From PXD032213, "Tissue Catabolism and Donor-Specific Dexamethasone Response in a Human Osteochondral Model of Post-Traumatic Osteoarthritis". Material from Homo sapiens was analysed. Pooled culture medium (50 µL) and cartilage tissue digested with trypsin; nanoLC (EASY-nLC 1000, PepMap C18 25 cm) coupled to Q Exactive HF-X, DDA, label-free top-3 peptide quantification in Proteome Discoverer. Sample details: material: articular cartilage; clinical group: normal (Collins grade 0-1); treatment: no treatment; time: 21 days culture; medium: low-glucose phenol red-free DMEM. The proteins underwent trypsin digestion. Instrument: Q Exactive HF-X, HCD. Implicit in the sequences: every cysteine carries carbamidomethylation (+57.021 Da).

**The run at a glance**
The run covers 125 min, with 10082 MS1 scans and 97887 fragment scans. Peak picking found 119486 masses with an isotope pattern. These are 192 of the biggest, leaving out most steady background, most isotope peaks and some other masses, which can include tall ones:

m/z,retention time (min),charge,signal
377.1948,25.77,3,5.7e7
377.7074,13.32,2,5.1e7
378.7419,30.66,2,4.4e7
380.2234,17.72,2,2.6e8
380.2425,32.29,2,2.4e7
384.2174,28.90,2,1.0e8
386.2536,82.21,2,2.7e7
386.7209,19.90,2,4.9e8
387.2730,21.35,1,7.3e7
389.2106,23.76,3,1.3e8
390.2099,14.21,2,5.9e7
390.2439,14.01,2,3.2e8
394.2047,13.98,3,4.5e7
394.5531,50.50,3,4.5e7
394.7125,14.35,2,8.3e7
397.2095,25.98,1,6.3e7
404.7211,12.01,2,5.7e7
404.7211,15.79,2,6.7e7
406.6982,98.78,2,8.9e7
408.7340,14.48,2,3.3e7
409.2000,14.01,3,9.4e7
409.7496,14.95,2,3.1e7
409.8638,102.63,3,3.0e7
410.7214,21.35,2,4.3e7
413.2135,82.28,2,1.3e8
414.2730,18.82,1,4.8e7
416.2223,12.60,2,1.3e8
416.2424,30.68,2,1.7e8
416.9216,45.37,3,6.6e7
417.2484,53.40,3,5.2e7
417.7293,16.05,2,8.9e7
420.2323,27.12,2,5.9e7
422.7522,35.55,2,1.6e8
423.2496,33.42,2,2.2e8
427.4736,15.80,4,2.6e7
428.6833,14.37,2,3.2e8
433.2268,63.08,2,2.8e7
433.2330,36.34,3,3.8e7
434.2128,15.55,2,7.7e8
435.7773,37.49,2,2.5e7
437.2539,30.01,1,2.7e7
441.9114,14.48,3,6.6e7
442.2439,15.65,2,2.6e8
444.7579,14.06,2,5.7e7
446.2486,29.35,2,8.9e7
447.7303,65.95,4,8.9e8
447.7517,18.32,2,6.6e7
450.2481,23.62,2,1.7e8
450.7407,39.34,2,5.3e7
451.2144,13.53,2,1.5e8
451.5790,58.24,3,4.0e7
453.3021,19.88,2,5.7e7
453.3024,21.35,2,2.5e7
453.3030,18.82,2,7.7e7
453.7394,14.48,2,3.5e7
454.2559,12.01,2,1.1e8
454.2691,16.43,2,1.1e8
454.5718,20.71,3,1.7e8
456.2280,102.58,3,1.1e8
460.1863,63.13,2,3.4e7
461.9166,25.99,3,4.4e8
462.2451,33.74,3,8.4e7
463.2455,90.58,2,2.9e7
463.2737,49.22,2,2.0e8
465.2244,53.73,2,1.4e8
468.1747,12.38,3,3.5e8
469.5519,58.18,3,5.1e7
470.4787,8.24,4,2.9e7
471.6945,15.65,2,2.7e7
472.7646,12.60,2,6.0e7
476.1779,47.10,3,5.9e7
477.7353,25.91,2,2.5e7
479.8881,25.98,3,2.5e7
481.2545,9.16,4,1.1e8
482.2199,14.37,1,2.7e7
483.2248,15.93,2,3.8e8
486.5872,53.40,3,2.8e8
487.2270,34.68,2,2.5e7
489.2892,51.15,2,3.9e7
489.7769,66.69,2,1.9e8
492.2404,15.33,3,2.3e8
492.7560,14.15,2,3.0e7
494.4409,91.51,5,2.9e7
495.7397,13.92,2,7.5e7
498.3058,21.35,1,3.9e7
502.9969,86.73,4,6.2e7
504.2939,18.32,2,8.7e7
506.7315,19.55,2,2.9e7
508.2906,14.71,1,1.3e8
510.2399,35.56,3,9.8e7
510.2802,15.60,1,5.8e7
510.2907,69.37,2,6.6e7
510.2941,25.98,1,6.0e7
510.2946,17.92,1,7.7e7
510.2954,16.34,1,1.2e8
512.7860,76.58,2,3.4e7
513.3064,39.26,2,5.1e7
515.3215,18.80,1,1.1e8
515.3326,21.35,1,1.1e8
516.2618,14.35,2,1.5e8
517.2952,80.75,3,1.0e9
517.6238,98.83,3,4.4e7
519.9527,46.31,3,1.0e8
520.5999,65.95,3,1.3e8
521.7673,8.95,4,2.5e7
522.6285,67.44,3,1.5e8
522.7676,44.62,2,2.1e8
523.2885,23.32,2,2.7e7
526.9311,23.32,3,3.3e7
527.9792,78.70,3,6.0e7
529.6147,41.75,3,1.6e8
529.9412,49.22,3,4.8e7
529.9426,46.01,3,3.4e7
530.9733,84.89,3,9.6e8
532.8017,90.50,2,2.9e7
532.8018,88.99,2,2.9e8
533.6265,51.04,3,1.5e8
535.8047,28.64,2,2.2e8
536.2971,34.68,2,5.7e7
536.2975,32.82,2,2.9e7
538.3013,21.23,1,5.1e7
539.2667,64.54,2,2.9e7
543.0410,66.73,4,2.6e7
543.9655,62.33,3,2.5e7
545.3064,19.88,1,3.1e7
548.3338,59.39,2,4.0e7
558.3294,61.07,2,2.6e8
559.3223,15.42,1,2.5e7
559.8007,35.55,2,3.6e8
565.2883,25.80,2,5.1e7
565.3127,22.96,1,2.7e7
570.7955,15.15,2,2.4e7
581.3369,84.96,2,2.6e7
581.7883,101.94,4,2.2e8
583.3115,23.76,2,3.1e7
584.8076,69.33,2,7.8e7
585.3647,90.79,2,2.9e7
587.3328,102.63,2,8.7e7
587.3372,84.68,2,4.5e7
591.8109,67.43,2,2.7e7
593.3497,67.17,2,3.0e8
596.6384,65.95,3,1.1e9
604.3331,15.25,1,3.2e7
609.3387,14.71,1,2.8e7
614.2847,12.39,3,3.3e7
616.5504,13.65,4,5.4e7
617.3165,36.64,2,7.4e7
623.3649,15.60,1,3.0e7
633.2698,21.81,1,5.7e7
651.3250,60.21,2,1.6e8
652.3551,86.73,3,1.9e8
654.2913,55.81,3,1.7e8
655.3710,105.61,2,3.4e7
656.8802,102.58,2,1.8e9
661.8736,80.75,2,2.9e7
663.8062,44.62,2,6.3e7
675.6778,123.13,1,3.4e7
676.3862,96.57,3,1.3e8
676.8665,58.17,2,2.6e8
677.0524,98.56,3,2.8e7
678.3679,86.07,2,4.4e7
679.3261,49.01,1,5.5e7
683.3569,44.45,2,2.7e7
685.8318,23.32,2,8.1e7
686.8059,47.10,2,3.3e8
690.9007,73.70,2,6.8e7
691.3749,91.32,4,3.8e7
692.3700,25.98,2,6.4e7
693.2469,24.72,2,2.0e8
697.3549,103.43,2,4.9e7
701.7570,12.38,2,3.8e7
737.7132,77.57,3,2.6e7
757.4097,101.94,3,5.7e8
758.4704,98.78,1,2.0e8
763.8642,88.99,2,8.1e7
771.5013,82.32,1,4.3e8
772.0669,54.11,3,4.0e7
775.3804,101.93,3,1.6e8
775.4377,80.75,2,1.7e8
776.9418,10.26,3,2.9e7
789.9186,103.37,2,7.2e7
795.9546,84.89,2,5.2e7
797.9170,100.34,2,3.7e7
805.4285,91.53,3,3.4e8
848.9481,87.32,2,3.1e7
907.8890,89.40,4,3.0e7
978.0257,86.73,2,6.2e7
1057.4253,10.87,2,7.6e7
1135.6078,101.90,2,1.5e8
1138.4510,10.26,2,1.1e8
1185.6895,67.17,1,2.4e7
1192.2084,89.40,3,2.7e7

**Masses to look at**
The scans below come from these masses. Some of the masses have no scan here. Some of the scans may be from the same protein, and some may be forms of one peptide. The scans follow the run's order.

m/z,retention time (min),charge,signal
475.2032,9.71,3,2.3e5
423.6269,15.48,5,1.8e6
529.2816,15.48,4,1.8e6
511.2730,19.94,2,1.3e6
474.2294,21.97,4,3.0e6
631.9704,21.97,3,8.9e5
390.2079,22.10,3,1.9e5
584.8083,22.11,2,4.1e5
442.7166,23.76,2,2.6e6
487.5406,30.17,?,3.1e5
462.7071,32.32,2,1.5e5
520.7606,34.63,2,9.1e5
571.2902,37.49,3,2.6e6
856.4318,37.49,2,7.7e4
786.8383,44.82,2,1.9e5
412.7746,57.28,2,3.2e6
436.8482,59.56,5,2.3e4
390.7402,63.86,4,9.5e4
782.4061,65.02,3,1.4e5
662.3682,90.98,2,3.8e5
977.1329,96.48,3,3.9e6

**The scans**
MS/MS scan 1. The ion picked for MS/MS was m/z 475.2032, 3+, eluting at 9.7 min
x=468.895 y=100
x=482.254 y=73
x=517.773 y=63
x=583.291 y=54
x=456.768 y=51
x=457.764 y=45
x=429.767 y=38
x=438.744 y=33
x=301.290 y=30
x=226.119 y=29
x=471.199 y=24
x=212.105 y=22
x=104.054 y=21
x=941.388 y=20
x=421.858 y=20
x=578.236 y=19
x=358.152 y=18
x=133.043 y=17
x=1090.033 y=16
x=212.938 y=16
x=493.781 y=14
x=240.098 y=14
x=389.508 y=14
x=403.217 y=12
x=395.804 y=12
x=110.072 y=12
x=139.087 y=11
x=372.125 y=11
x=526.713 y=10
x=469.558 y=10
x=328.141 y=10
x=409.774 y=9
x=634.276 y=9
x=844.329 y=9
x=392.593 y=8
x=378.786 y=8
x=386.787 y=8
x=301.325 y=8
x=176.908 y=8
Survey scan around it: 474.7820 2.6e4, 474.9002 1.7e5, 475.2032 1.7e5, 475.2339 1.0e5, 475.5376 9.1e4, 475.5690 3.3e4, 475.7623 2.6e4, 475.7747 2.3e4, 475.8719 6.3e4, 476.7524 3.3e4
Likeliest peptide: CPPQPEHCEGGR [fairly confident]
Annotated peaks:
110.072 immonium H
133.043 a1
358.152 y6^2
389.508 y10^3
421.858 y11^3
471.199 y8^2
526.713 y9-17^2
578.236 y5
844.329 y7
941.388 y8

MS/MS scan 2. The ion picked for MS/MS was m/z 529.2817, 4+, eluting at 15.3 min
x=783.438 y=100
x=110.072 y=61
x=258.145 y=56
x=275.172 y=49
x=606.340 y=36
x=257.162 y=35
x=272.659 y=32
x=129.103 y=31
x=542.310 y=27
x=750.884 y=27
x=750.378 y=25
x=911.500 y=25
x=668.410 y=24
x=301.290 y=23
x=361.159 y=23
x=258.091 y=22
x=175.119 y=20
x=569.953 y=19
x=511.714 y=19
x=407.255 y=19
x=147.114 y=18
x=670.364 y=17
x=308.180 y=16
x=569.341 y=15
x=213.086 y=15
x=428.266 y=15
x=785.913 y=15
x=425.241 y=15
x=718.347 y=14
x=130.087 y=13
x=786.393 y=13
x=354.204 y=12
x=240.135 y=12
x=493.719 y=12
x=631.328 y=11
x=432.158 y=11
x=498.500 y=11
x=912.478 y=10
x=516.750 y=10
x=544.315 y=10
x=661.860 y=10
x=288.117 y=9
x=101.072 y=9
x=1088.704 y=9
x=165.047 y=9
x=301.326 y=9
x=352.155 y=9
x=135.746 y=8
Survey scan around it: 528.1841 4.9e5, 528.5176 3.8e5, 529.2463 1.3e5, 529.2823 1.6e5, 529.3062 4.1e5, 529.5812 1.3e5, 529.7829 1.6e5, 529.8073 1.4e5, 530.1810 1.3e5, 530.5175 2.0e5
Likeliest peptide: RLHHACQGAPVLRPSVCR [fairly confident]
Annotated peaks:
101.072 immonium Q
110.072 immonium H
175.119 y1
272.659 b4^2
308.180 b5^2
407.255 b3
542.310 y9^2
544.315 b4
569.953 y15^3
606.340 y11^2
661.860 b12-18^2
670.364 y12^2
750.378 y13^2
750.884 y13^2 M+1
785.913 y14^2

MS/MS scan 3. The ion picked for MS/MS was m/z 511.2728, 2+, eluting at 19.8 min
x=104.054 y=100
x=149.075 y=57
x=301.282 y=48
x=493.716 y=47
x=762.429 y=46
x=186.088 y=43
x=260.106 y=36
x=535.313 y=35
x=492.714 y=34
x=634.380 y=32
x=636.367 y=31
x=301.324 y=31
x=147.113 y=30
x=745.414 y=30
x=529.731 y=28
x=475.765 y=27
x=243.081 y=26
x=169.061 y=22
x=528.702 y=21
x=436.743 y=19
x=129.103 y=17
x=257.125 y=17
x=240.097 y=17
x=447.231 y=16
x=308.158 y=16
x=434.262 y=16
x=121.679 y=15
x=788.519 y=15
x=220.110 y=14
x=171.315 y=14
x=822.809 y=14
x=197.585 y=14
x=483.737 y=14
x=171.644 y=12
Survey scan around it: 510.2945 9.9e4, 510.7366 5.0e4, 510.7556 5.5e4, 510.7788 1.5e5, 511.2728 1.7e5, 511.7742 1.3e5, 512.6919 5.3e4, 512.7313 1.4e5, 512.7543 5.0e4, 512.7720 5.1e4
Likeliest peptide: MQQVTSSLK [confident]
Annotated peaks:
104.054 immonium M
129.103 y1-18
147.113 y1
243.081 b2-17
260.106 b2
434.262 y4
436.743 y8-18^2
535.313 y5
634.380 y6
745.414 y7-17
762.429 y7

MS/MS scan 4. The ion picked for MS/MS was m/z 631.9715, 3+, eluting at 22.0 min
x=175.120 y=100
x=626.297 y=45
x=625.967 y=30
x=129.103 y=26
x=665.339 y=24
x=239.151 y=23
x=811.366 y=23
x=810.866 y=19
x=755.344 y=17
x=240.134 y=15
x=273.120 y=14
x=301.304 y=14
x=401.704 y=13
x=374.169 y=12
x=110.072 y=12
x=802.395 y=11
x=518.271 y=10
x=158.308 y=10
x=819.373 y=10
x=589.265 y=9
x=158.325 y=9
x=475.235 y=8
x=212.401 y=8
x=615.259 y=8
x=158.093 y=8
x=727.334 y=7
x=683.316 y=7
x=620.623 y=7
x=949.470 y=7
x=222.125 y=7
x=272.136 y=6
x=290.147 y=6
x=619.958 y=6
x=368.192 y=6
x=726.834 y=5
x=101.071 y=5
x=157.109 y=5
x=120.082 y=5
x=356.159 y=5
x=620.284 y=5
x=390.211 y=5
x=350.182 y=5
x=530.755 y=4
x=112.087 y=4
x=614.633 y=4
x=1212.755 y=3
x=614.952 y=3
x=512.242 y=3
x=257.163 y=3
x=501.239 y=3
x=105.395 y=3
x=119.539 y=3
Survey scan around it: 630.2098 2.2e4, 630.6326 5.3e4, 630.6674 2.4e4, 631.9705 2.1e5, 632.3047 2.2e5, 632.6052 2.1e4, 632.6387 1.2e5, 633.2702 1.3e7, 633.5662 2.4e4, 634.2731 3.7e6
Likeliest peptide: QKQGSTGEEFHFQTGGR [confident]
Annotated peaks:
101.071 a1
110.072 immonium H
112.087 immonium R-17
120.082 immonium F
157.109 y1-18
158.093 y1-17
175.120 y1
239.151 b2-18
240.134 b2-17
257.163 b2
272.136 y3-17
273.120 internal QGS
368.192 b3-17
374.169 internal QGST
390.211 y4
401.704 y7^2
475.235 y8^2
501.239 y5-17
518.271 y5
530.755 y9-18^2
625.967 precursor-18^3
626.297 precursor-17^3
665.339 y6
683.316 y12^2
726.834 y13^2
727.334 y13^2 M+1
755.344 y14^2
802.395 y7
810.866 y15-17^2
811.366 y15-17^2 M+1
819.373 y15^2
949.470 y8

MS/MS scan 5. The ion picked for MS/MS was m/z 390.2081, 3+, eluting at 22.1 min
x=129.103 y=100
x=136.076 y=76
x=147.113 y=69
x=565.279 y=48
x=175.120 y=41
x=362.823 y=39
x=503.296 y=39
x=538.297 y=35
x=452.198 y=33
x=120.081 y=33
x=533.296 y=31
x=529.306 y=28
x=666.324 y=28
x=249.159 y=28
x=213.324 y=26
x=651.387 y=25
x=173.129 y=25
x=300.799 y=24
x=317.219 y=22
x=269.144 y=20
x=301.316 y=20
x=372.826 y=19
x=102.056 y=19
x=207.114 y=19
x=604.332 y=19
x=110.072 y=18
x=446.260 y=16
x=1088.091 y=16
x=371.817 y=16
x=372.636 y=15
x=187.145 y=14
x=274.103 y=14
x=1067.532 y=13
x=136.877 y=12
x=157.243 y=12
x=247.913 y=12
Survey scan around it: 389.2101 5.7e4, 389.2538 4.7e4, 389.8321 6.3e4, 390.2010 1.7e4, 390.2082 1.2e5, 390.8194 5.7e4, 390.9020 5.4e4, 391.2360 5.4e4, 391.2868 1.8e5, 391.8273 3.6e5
Likeliest peptide: KCYLASEGLK [confident]
Annotated peaks:
102.056 immonium E
129.103 y1-18
136.076 immonium Y
147.113 y1
274.103 internal SEG
317.219 y3
446.260 y4
452.198 b3
533.296 y5
565.279 b4
604.332 y6

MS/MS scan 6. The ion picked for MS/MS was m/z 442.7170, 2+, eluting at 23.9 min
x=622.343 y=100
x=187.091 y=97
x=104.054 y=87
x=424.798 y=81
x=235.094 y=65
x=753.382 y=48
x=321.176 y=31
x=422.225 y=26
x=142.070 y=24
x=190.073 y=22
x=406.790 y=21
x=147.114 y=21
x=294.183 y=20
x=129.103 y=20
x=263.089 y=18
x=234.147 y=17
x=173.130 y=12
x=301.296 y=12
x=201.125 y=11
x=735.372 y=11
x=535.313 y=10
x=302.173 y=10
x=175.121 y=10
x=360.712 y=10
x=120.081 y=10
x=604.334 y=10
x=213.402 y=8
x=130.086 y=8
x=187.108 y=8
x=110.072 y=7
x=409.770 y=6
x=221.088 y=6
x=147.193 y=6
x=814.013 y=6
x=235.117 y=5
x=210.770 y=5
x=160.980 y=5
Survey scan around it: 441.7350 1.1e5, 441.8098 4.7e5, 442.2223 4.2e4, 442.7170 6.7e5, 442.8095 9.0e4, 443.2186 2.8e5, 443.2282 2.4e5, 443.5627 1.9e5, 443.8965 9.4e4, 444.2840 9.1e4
Likeliest peptide: MMSLTSSK [confident]
Annotated peaks:
104.054 immonium M
129.103 y1-18
130.086 y1-17
147.114 y1
173.130 internal SL-28
201.125 internal SL
234.147 y2
235.094 a2
263.089 b2
302.173 internal SLT
321.176 y3
422.225 y4
535.313 y5
604.334 y6-18
622.343 y6
735.372 y7-18
753.382 y7

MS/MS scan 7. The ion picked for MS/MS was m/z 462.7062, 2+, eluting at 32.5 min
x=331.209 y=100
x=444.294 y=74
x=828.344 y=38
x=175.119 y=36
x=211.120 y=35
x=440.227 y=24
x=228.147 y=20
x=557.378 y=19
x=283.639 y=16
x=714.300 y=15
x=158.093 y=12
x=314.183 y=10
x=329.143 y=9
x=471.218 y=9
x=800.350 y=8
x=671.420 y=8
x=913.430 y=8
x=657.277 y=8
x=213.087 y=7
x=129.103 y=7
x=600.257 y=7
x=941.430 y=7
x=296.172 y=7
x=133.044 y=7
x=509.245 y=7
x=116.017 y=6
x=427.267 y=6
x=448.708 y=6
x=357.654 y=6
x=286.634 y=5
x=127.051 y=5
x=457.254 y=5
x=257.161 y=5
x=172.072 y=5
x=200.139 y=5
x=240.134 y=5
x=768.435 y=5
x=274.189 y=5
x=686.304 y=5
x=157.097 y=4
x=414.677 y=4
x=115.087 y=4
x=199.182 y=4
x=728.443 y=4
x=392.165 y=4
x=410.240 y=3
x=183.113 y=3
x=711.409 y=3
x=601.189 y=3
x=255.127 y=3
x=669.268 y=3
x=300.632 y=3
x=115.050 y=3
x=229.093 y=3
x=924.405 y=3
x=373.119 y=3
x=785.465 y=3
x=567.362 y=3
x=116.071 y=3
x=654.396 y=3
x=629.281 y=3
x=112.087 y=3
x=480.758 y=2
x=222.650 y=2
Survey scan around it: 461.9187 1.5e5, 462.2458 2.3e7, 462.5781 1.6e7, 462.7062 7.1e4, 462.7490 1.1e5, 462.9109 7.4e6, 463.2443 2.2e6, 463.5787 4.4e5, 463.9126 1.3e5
Likeliest peptide: GGPM[Oxidation]GRGGYG [tentative]; alternatively GGP[Oxidation]MGRGGYG [doubtful]
Same sequence; the site is what is uncertain.
Annotated peaks for the first candidate:
112.087 immonium R-17
115.050 b2
255.127 y5^2
283.639 y6^2
286.634 b6^2
509.245 y5
629.281 b7
686.304 b8
924.405 precursor

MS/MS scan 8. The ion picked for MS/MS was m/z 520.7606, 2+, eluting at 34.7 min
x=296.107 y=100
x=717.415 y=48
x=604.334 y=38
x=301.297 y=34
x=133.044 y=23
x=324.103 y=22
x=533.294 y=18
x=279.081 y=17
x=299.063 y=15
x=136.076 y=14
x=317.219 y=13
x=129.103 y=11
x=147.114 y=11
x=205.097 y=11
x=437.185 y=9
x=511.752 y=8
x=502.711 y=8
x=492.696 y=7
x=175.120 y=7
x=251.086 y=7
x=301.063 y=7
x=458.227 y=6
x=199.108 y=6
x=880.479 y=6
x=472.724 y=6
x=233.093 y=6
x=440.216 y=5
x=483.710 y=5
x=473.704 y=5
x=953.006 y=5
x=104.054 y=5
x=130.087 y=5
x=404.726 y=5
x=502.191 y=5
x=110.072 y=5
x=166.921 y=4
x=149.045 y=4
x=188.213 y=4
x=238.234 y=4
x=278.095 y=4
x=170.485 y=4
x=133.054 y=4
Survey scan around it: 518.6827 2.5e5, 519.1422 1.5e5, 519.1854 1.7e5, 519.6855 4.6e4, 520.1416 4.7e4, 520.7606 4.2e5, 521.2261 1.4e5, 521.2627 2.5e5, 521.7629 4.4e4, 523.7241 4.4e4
Against scan 5, this peptide measures about 128.10 Da lighter. Recurring here: that scan's y1, y3, y5 and y6. Shifted by that mass: that scan's b3 to 324.103 (b2 here), b4 to 437.185 (b3 here).
Likeliest peptide: CYLASEGLK [confident]
Annotated peaks:
129.103 y1-18
130.087 y1-17
133.044 a1
136.076 immonium Y
147.114 y1
296.107 a2
317.219 y3
324.103 b2
437.185 b3
511.752 precursor-18^2
533.294 y5
604.334 y6
717.415 y7
880.479 y8

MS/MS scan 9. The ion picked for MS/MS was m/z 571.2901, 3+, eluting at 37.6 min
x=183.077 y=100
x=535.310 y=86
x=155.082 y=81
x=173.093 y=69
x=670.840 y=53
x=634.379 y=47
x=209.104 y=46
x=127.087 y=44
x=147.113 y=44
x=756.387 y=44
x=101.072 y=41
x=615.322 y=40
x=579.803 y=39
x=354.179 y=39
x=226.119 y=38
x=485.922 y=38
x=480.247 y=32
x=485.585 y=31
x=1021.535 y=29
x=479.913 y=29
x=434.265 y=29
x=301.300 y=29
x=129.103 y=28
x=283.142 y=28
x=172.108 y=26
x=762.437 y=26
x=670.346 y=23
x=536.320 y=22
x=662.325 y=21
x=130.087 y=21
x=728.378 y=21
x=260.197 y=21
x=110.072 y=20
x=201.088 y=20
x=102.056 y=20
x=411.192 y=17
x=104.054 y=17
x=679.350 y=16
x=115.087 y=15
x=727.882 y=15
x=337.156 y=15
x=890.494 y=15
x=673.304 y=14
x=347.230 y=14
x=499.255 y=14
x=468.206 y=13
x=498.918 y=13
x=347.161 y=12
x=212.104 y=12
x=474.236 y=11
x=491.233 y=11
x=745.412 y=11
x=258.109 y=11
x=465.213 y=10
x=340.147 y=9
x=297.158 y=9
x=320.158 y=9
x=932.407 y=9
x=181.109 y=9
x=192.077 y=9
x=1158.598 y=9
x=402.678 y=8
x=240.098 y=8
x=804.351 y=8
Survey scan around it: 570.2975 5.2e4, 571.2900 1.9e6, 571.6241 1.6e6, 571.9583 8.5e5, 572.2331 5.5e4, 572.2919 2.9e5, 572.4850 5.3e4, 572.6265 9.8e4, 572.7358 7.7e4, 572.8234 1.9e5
Relative to scan 3, this peptide measures about 690.32 Da heavier. Shared peaks include scan 3's y1, y4, y5, y6 and y7.
Likeliest peptide: EAGPQAHMQQVTSSLK [confident]
Annotated peaks:
101.072 immonium Q
102.056 a1
104.054 immonium M
110.072 immonium H
127.087 internal GP-28
129.103 y1-18
130.087 y1-17
147.113 y1
155.082 internal GP
173.093 a2
181.109 internal AH-28
183.077 b2-18
201.088 b2
209.104 internal AH
226.119 internal PQ
240.098 b3-18
258.109 b3
260.197 y2
283.142 internal GPQ
297.158 internal PQA
340.147 internal AHM
347.230 y3
354.179 internal AGPQ
402.678 b8-18^2
434.265 y4
465.213 b5-18
468.206 internal QAHM
485.585 y13^3
485.922 y13^3 M+1
535.310 y5
579.803 y10^2
615.322 y11^2
634.379 y6
670.346 y12-18^2
670.840 y12-17^2
673.304 b7-18
679.350 y12^2
727.882 y13^2
728.378 y13^2 M+1
745.412 y7-17
756.387 y14^2
762.437 y7
804.351 b8-18
890.494 y8
932.407 b9-18
1021.535 y9
1158.598 y10

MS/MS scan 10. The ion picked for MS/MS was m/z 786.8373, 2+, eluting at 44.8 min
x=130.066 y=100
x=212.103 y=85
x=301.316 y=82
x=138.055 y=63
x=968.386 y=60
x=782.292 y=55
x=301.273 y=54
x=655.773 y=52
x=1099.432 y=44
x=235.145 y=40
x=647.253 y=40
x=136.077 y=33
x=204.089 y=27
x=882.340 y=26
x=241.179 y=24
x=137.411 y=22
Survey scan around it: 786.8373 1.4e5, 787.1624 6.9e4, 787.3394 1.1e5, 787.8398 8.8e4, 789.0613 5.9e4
Likeliest peptide: VYPNMSVDTCACR [fairly confident]
Annotated peaks:
136.077 immonium Y
212.103 internal PN
235.145 a2
647.253 y11-17^2
655.773 y11^2
782.292 y6
968.386 y8
1099.432 y9

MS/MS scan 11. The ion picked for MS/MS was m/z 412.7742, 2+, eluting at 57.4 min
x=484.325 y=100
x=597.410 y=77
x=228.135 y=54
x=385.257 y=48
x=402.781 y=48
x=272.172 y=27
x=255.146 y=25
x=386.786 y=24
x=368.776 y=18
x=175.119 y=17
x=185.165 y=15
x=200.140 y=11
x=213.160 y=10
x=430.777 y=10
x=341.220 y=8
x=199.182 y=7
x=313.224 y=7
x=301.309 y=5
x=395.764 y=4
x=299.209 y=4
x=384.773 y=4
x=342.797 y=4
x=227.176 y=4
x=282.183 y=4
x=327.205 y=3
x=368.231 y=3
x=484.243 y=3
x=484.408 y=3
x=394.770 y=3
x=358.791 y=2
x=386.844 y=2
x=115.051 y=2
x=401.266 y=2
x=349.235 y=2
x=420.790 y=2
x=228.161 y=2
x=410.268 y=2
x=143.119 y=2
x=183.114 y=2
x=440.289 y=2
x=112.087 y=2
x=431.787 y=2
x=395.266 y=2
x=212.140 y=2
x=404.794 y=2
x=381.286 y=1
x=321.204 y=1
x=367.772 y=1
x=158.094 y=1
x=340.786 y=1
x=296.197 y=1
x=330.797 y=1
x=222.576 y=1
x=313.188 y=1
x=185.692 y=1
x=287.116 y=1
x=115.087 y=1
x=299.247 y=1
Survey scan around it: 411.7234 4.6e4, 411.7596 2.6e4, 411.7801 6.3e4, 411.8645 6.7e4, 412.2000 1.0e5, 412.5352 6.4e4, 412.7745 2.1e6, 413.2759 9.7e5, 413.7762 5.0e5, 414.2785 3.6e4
Likeliest peptide: GGILVIPR [confident]
Annotated peaks:
112.087 immonium R-17
115.051 b2
158.094 y1-17
175.119 y1
185.165 internal LV-28
199.182 internal IL-28
200.140 a3
213.160 internal LV
227.176 internal IL
228.135 b3
255.146 y2-17
272.172 y2
299.209 y5^2
313.224 a4
341.220 b4
368.231 y3-17
385.257 y3
440.289 b5
484.325 y4
597.410 y5

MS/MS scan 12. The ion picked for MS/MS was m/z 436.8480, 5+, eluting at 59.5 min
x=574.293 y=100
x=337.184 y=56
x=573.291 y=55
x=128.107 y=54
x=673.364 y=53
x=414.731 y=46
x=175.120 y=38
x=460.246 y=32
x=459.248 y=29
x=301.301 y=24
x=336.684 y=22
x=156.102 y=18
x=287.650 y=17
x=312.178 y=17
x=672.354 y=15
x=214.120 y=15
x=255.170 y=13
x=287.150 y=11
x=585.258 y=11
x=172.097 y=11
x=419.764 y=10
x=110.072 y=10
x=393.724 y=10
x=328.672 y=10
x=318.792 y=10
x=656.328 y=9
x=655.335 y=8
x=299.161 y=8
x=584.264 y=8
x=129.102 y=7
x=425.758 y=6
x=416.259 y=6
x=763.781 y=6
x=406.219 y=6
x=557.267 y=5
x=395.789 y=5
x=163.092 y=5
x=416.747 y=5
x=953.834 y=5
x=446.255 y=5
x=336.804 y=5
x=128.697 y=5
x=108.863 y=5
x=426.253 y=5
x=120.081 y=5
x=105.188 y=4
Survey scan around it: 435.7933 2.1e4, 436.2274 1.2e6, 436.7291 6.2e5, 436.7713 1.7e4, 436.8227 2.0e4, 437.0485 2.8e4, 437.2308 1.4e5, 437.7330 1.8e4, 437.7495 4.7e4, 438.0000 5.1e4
Likeliest peptide: RFLSYPRFVEVLVVADNR [tentative]
Annotated peaks:
120.081 immonium F
175.120 y1
287.150 b2-17
287.650 y5^2
328.672 y6-17^2
337.184 y6^2
393.724 y7^2
557.267 y5-17
574.293 y5
656.328 y6-17
673.364 y6

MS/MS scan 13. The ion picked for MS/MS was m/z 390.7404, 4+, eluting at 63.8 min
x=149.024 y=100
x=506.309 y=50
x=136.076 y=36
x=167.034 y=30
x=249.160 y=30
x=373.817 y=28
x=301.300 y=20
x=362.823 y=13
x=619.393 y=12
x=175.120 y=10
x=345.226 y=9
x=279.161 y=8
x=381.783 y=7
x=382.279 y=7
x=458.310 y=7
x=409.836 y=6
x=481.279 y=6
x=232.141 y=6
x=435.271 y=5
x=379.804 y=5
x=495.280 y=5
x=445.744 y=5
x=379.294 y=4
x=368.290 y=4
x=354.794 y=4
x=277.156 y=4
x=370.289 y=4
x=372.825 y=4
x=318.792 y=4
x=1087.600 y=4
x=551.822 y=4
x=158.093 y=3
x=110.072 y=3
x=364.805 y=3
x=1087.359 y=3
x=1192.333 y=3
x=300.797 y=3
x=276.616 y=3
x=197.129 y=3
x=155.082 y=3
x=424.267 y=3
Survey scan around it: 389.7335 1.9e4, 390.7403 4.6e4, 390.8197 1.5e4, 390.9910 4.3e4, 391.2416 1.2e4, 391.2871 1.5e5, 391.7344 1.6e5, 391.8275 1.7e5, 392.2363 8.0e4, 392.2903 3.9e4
Likeliest peptide: IDHQ[Deamidated]GKLPVLLLGR [leaning]
Annotated peaks:
110.072 immonium H
158.093 y1-17
175.120 y1
232.141 y2
345.226 y3
445.744 b8^2
458.310 y4
495.280 b9^2
551.822 b10^2

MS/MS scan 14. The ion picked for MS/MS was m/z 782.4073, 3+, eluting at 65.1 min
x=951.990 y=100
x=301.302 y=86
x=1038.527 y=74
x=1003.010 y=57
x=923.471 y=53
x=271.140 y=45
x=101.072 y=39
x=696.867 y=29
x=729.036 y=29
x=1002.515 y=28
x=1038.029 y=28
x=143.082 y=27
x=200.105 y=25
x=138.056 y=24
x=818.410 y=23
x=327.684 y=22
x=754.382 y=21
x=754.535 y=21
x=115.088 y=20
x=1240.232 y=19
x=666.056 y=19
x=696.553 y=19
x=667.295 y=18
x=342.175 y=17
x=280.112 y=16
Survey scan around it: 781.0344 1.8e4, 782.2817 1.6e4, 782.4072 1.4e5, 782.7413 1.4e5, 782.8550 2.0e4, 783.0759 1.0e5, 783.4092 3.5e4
Likeliest peptide: AAQATGPLQDNELPGLDERPPR [fairly confident]
Annotated peaks:
101.072 immonium Q
115.088 a2
143.082 b2
200.105 internal AQ
271.140 b3
327.684 y5^2
342.175 b4
696.867 y12^2
754.382 y13^2
818.410 y14^2
923.471 y16^2
951.990 y17^2
1002.515 y18^2
1003.010 y18^2 M+1
1038.029 y19^2

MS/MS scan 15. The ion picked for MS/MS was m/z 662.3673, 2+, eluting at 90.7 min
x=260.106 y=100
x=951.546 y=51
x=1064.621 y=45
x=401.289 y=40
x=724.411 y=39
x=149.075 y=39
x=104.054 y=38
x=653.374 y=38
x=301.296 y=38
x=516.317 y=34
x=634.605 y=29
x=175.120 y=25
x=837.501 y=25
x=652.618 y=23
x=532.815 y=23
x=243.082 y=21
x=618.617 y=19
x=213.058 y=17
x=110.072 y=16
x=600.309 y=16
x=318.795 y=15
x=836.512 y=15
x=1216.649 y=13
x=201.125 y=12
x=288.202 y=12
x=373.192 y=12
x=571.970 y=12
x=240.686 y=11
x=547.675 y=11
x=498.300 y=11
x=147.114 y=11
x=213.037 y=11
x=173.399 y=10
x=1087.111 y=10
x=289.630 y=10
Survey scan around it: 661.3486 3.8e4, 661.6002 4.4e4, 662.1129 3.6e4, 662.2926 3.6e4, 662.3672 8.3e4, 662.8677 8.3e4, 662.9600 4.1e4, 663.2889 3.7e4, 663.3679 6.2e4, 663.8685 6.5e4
Likeliest peptide: CVLQGHDLLLR [confident]
Annotated peaks:
110.072 immonium H
175.120 y1
260.106 b2
288.202 y2
373.192 b3
401.289 y3
532.815 y9^2
951.546 y8
1064.621 y9

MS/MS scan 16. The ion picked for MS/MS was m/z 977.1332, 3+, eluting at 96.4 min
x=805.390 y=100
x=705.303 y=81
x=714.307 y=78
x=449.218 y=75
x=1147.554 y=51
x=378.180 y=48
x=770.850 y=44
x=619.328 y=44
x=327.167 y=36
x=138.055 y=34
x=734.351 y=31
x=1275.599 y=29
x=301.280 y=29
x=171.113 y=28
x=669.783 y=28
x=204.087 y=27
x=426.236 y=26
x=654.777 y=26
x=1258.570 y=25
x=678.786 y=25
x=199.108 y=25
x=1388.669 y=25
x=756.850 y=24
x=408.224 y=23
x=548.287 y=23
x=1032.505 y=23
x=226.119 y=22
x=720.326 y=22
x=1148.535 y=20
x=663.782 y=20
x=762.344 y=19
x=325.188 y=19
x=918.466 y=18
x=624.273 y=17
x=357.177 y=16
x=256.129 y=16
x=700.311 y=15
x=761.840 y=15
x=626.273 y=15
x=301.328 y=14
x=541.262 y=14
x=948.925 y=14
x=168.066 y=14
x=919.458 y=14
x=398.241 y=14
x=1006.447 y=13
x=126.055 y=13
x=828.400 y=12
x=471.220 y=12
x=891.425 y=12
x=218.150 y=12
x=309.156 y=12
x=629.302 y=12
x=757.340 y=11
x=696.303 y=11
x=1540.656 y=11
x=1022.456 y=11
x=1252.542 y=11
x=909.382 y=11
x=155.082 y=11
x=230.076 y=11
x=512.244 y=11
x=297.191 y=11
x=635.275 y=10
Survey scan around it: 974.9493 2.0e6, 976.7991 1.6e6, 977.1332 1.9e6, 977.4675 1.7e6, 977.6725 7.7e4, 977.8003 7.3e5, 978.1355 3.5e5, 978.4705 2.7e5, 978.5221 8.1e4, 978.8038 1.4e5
Likeliest peptide: TPGAVN[Deamidated]ACHLSCSALLQDNIADAVACAK with an M+1 precursor [fairly confident]
Annotated peaks:
155.082 internal PG
171.113 a2
199.108 b2
218.150 y2
226.119 internal PGA
230.076 internal DN
256.129 b3
309.156 b4-18
325.188 internal PGAV
327.167 b4
357.177 internal LQD
378.180 y3
398.241 a5
408.224 b5-18
426.236 b5
449.218 y4
471.220 internal LQDN
541.262 b6
548.287 y5
619.328 y6
626.273 b12-18^2
629.302 y12-18^2
635.275 b12^2
669.783 b13-18^2
678.786 b13^2
705.303 b14-18^2
714.307 b14^2
734.351 y7
761.840 b15-18^2
762.344 b15-17^2
770.850 b15^2
805.390 y8
891.425 b17^2
909.382 b9
918.466 y9
948.925 b18^2
1032.505 y10
1147.554 y11
1258.570 y12-17
1275.599 y12
1388.669 y13

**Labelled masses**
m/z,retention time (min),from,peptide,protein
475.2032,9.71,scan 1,CPPQPEHCEGGR,HTRA1
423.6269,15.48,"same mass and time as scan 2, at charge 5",RLHHACQGAPVLRPSVCR,FGFBP2
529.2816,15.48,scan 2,RLHHACQGAPVLRPSVCR,FGFBP2
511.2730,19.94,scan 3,MQQVTSSLK,FGFBP2
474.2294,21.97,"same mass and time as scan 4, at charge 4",QKQGSTGEEFHFQTGGR,FGFBP2
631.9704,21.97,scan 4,QKQGSTGEEFHFQTGGR,FGFBP2
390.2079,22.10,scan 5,KCYLASEGLK,CLEC3A
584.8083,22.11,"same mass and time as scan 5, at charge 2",KCYLASEGLK,CLEC3A
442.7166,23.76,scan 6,MMSLTSSK,HTRA1
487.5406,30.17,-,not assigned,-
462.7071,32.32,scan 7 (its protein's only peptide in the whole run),GGPM[Oxidation]GRGGYG (uncertain),"FUS, if the peptide is right (rests on one peptide)"
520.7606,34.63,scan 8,CYLASEGLK,CLEC3A
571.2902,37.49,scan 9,EAGPQAHMQQVTSSLK,FGFBP2
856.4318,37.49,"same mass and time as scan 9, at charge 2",EAGPQAHMQQVTSSLK,FGFBP2
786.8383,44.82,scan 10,VYPNMSVDTCACR,GDF10
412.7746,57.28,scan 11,GGILVIPR,CLEC3A
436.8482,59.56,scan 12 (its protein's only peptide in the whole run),RFLSYPRFVEVLVVADNR (uncertain),"ADAMTS9, if the peptide is right (rests on one peptide)"
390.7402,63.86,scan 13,IDHQ[Deamidated]GKLPVLLLGR (uncertain),"HTRA1, if the peptide is right"
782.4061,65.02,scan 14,AAQATGPLQDNELPGLDERPPR,GDF10
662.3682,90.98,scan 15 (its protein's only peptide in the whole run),CVLQGHDLLLR,EVC (rests on one peptide)
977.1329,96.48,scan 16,TPGAVN[Deamidated]ACHLSCSALLQDNIADAVACAK with an M+1 precursor,LYZ

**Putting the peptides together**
- Scans 1 and 6: 2 peptides of Serine protease HTRA1 (HTRA1, Q92743). These scans cover residues 46-57 and 387-394 of its 480 residues. Scan 13 may belong here too.
- Scans 2, 3, 4 and 9: 4 peptides of Fibroblast growth factor-binding protein 2 (FGFBP2, Q9BYJ0). These scans cover residues 24-40 and 101-134 of its 223 residues.
- Scans 5, 8 and 11: 3 peptides of C-type lectin domain family 3 member A (CLEC3A, O75596). These scans cover residues 77-86 and 99-106 of its 197 residues.
- Scans 10 and 14: 2 peptides of Growth/differentiation factor 10 (GDF10, P55107). These scans cover residues 291-312 and 466-478 of its 478 residues.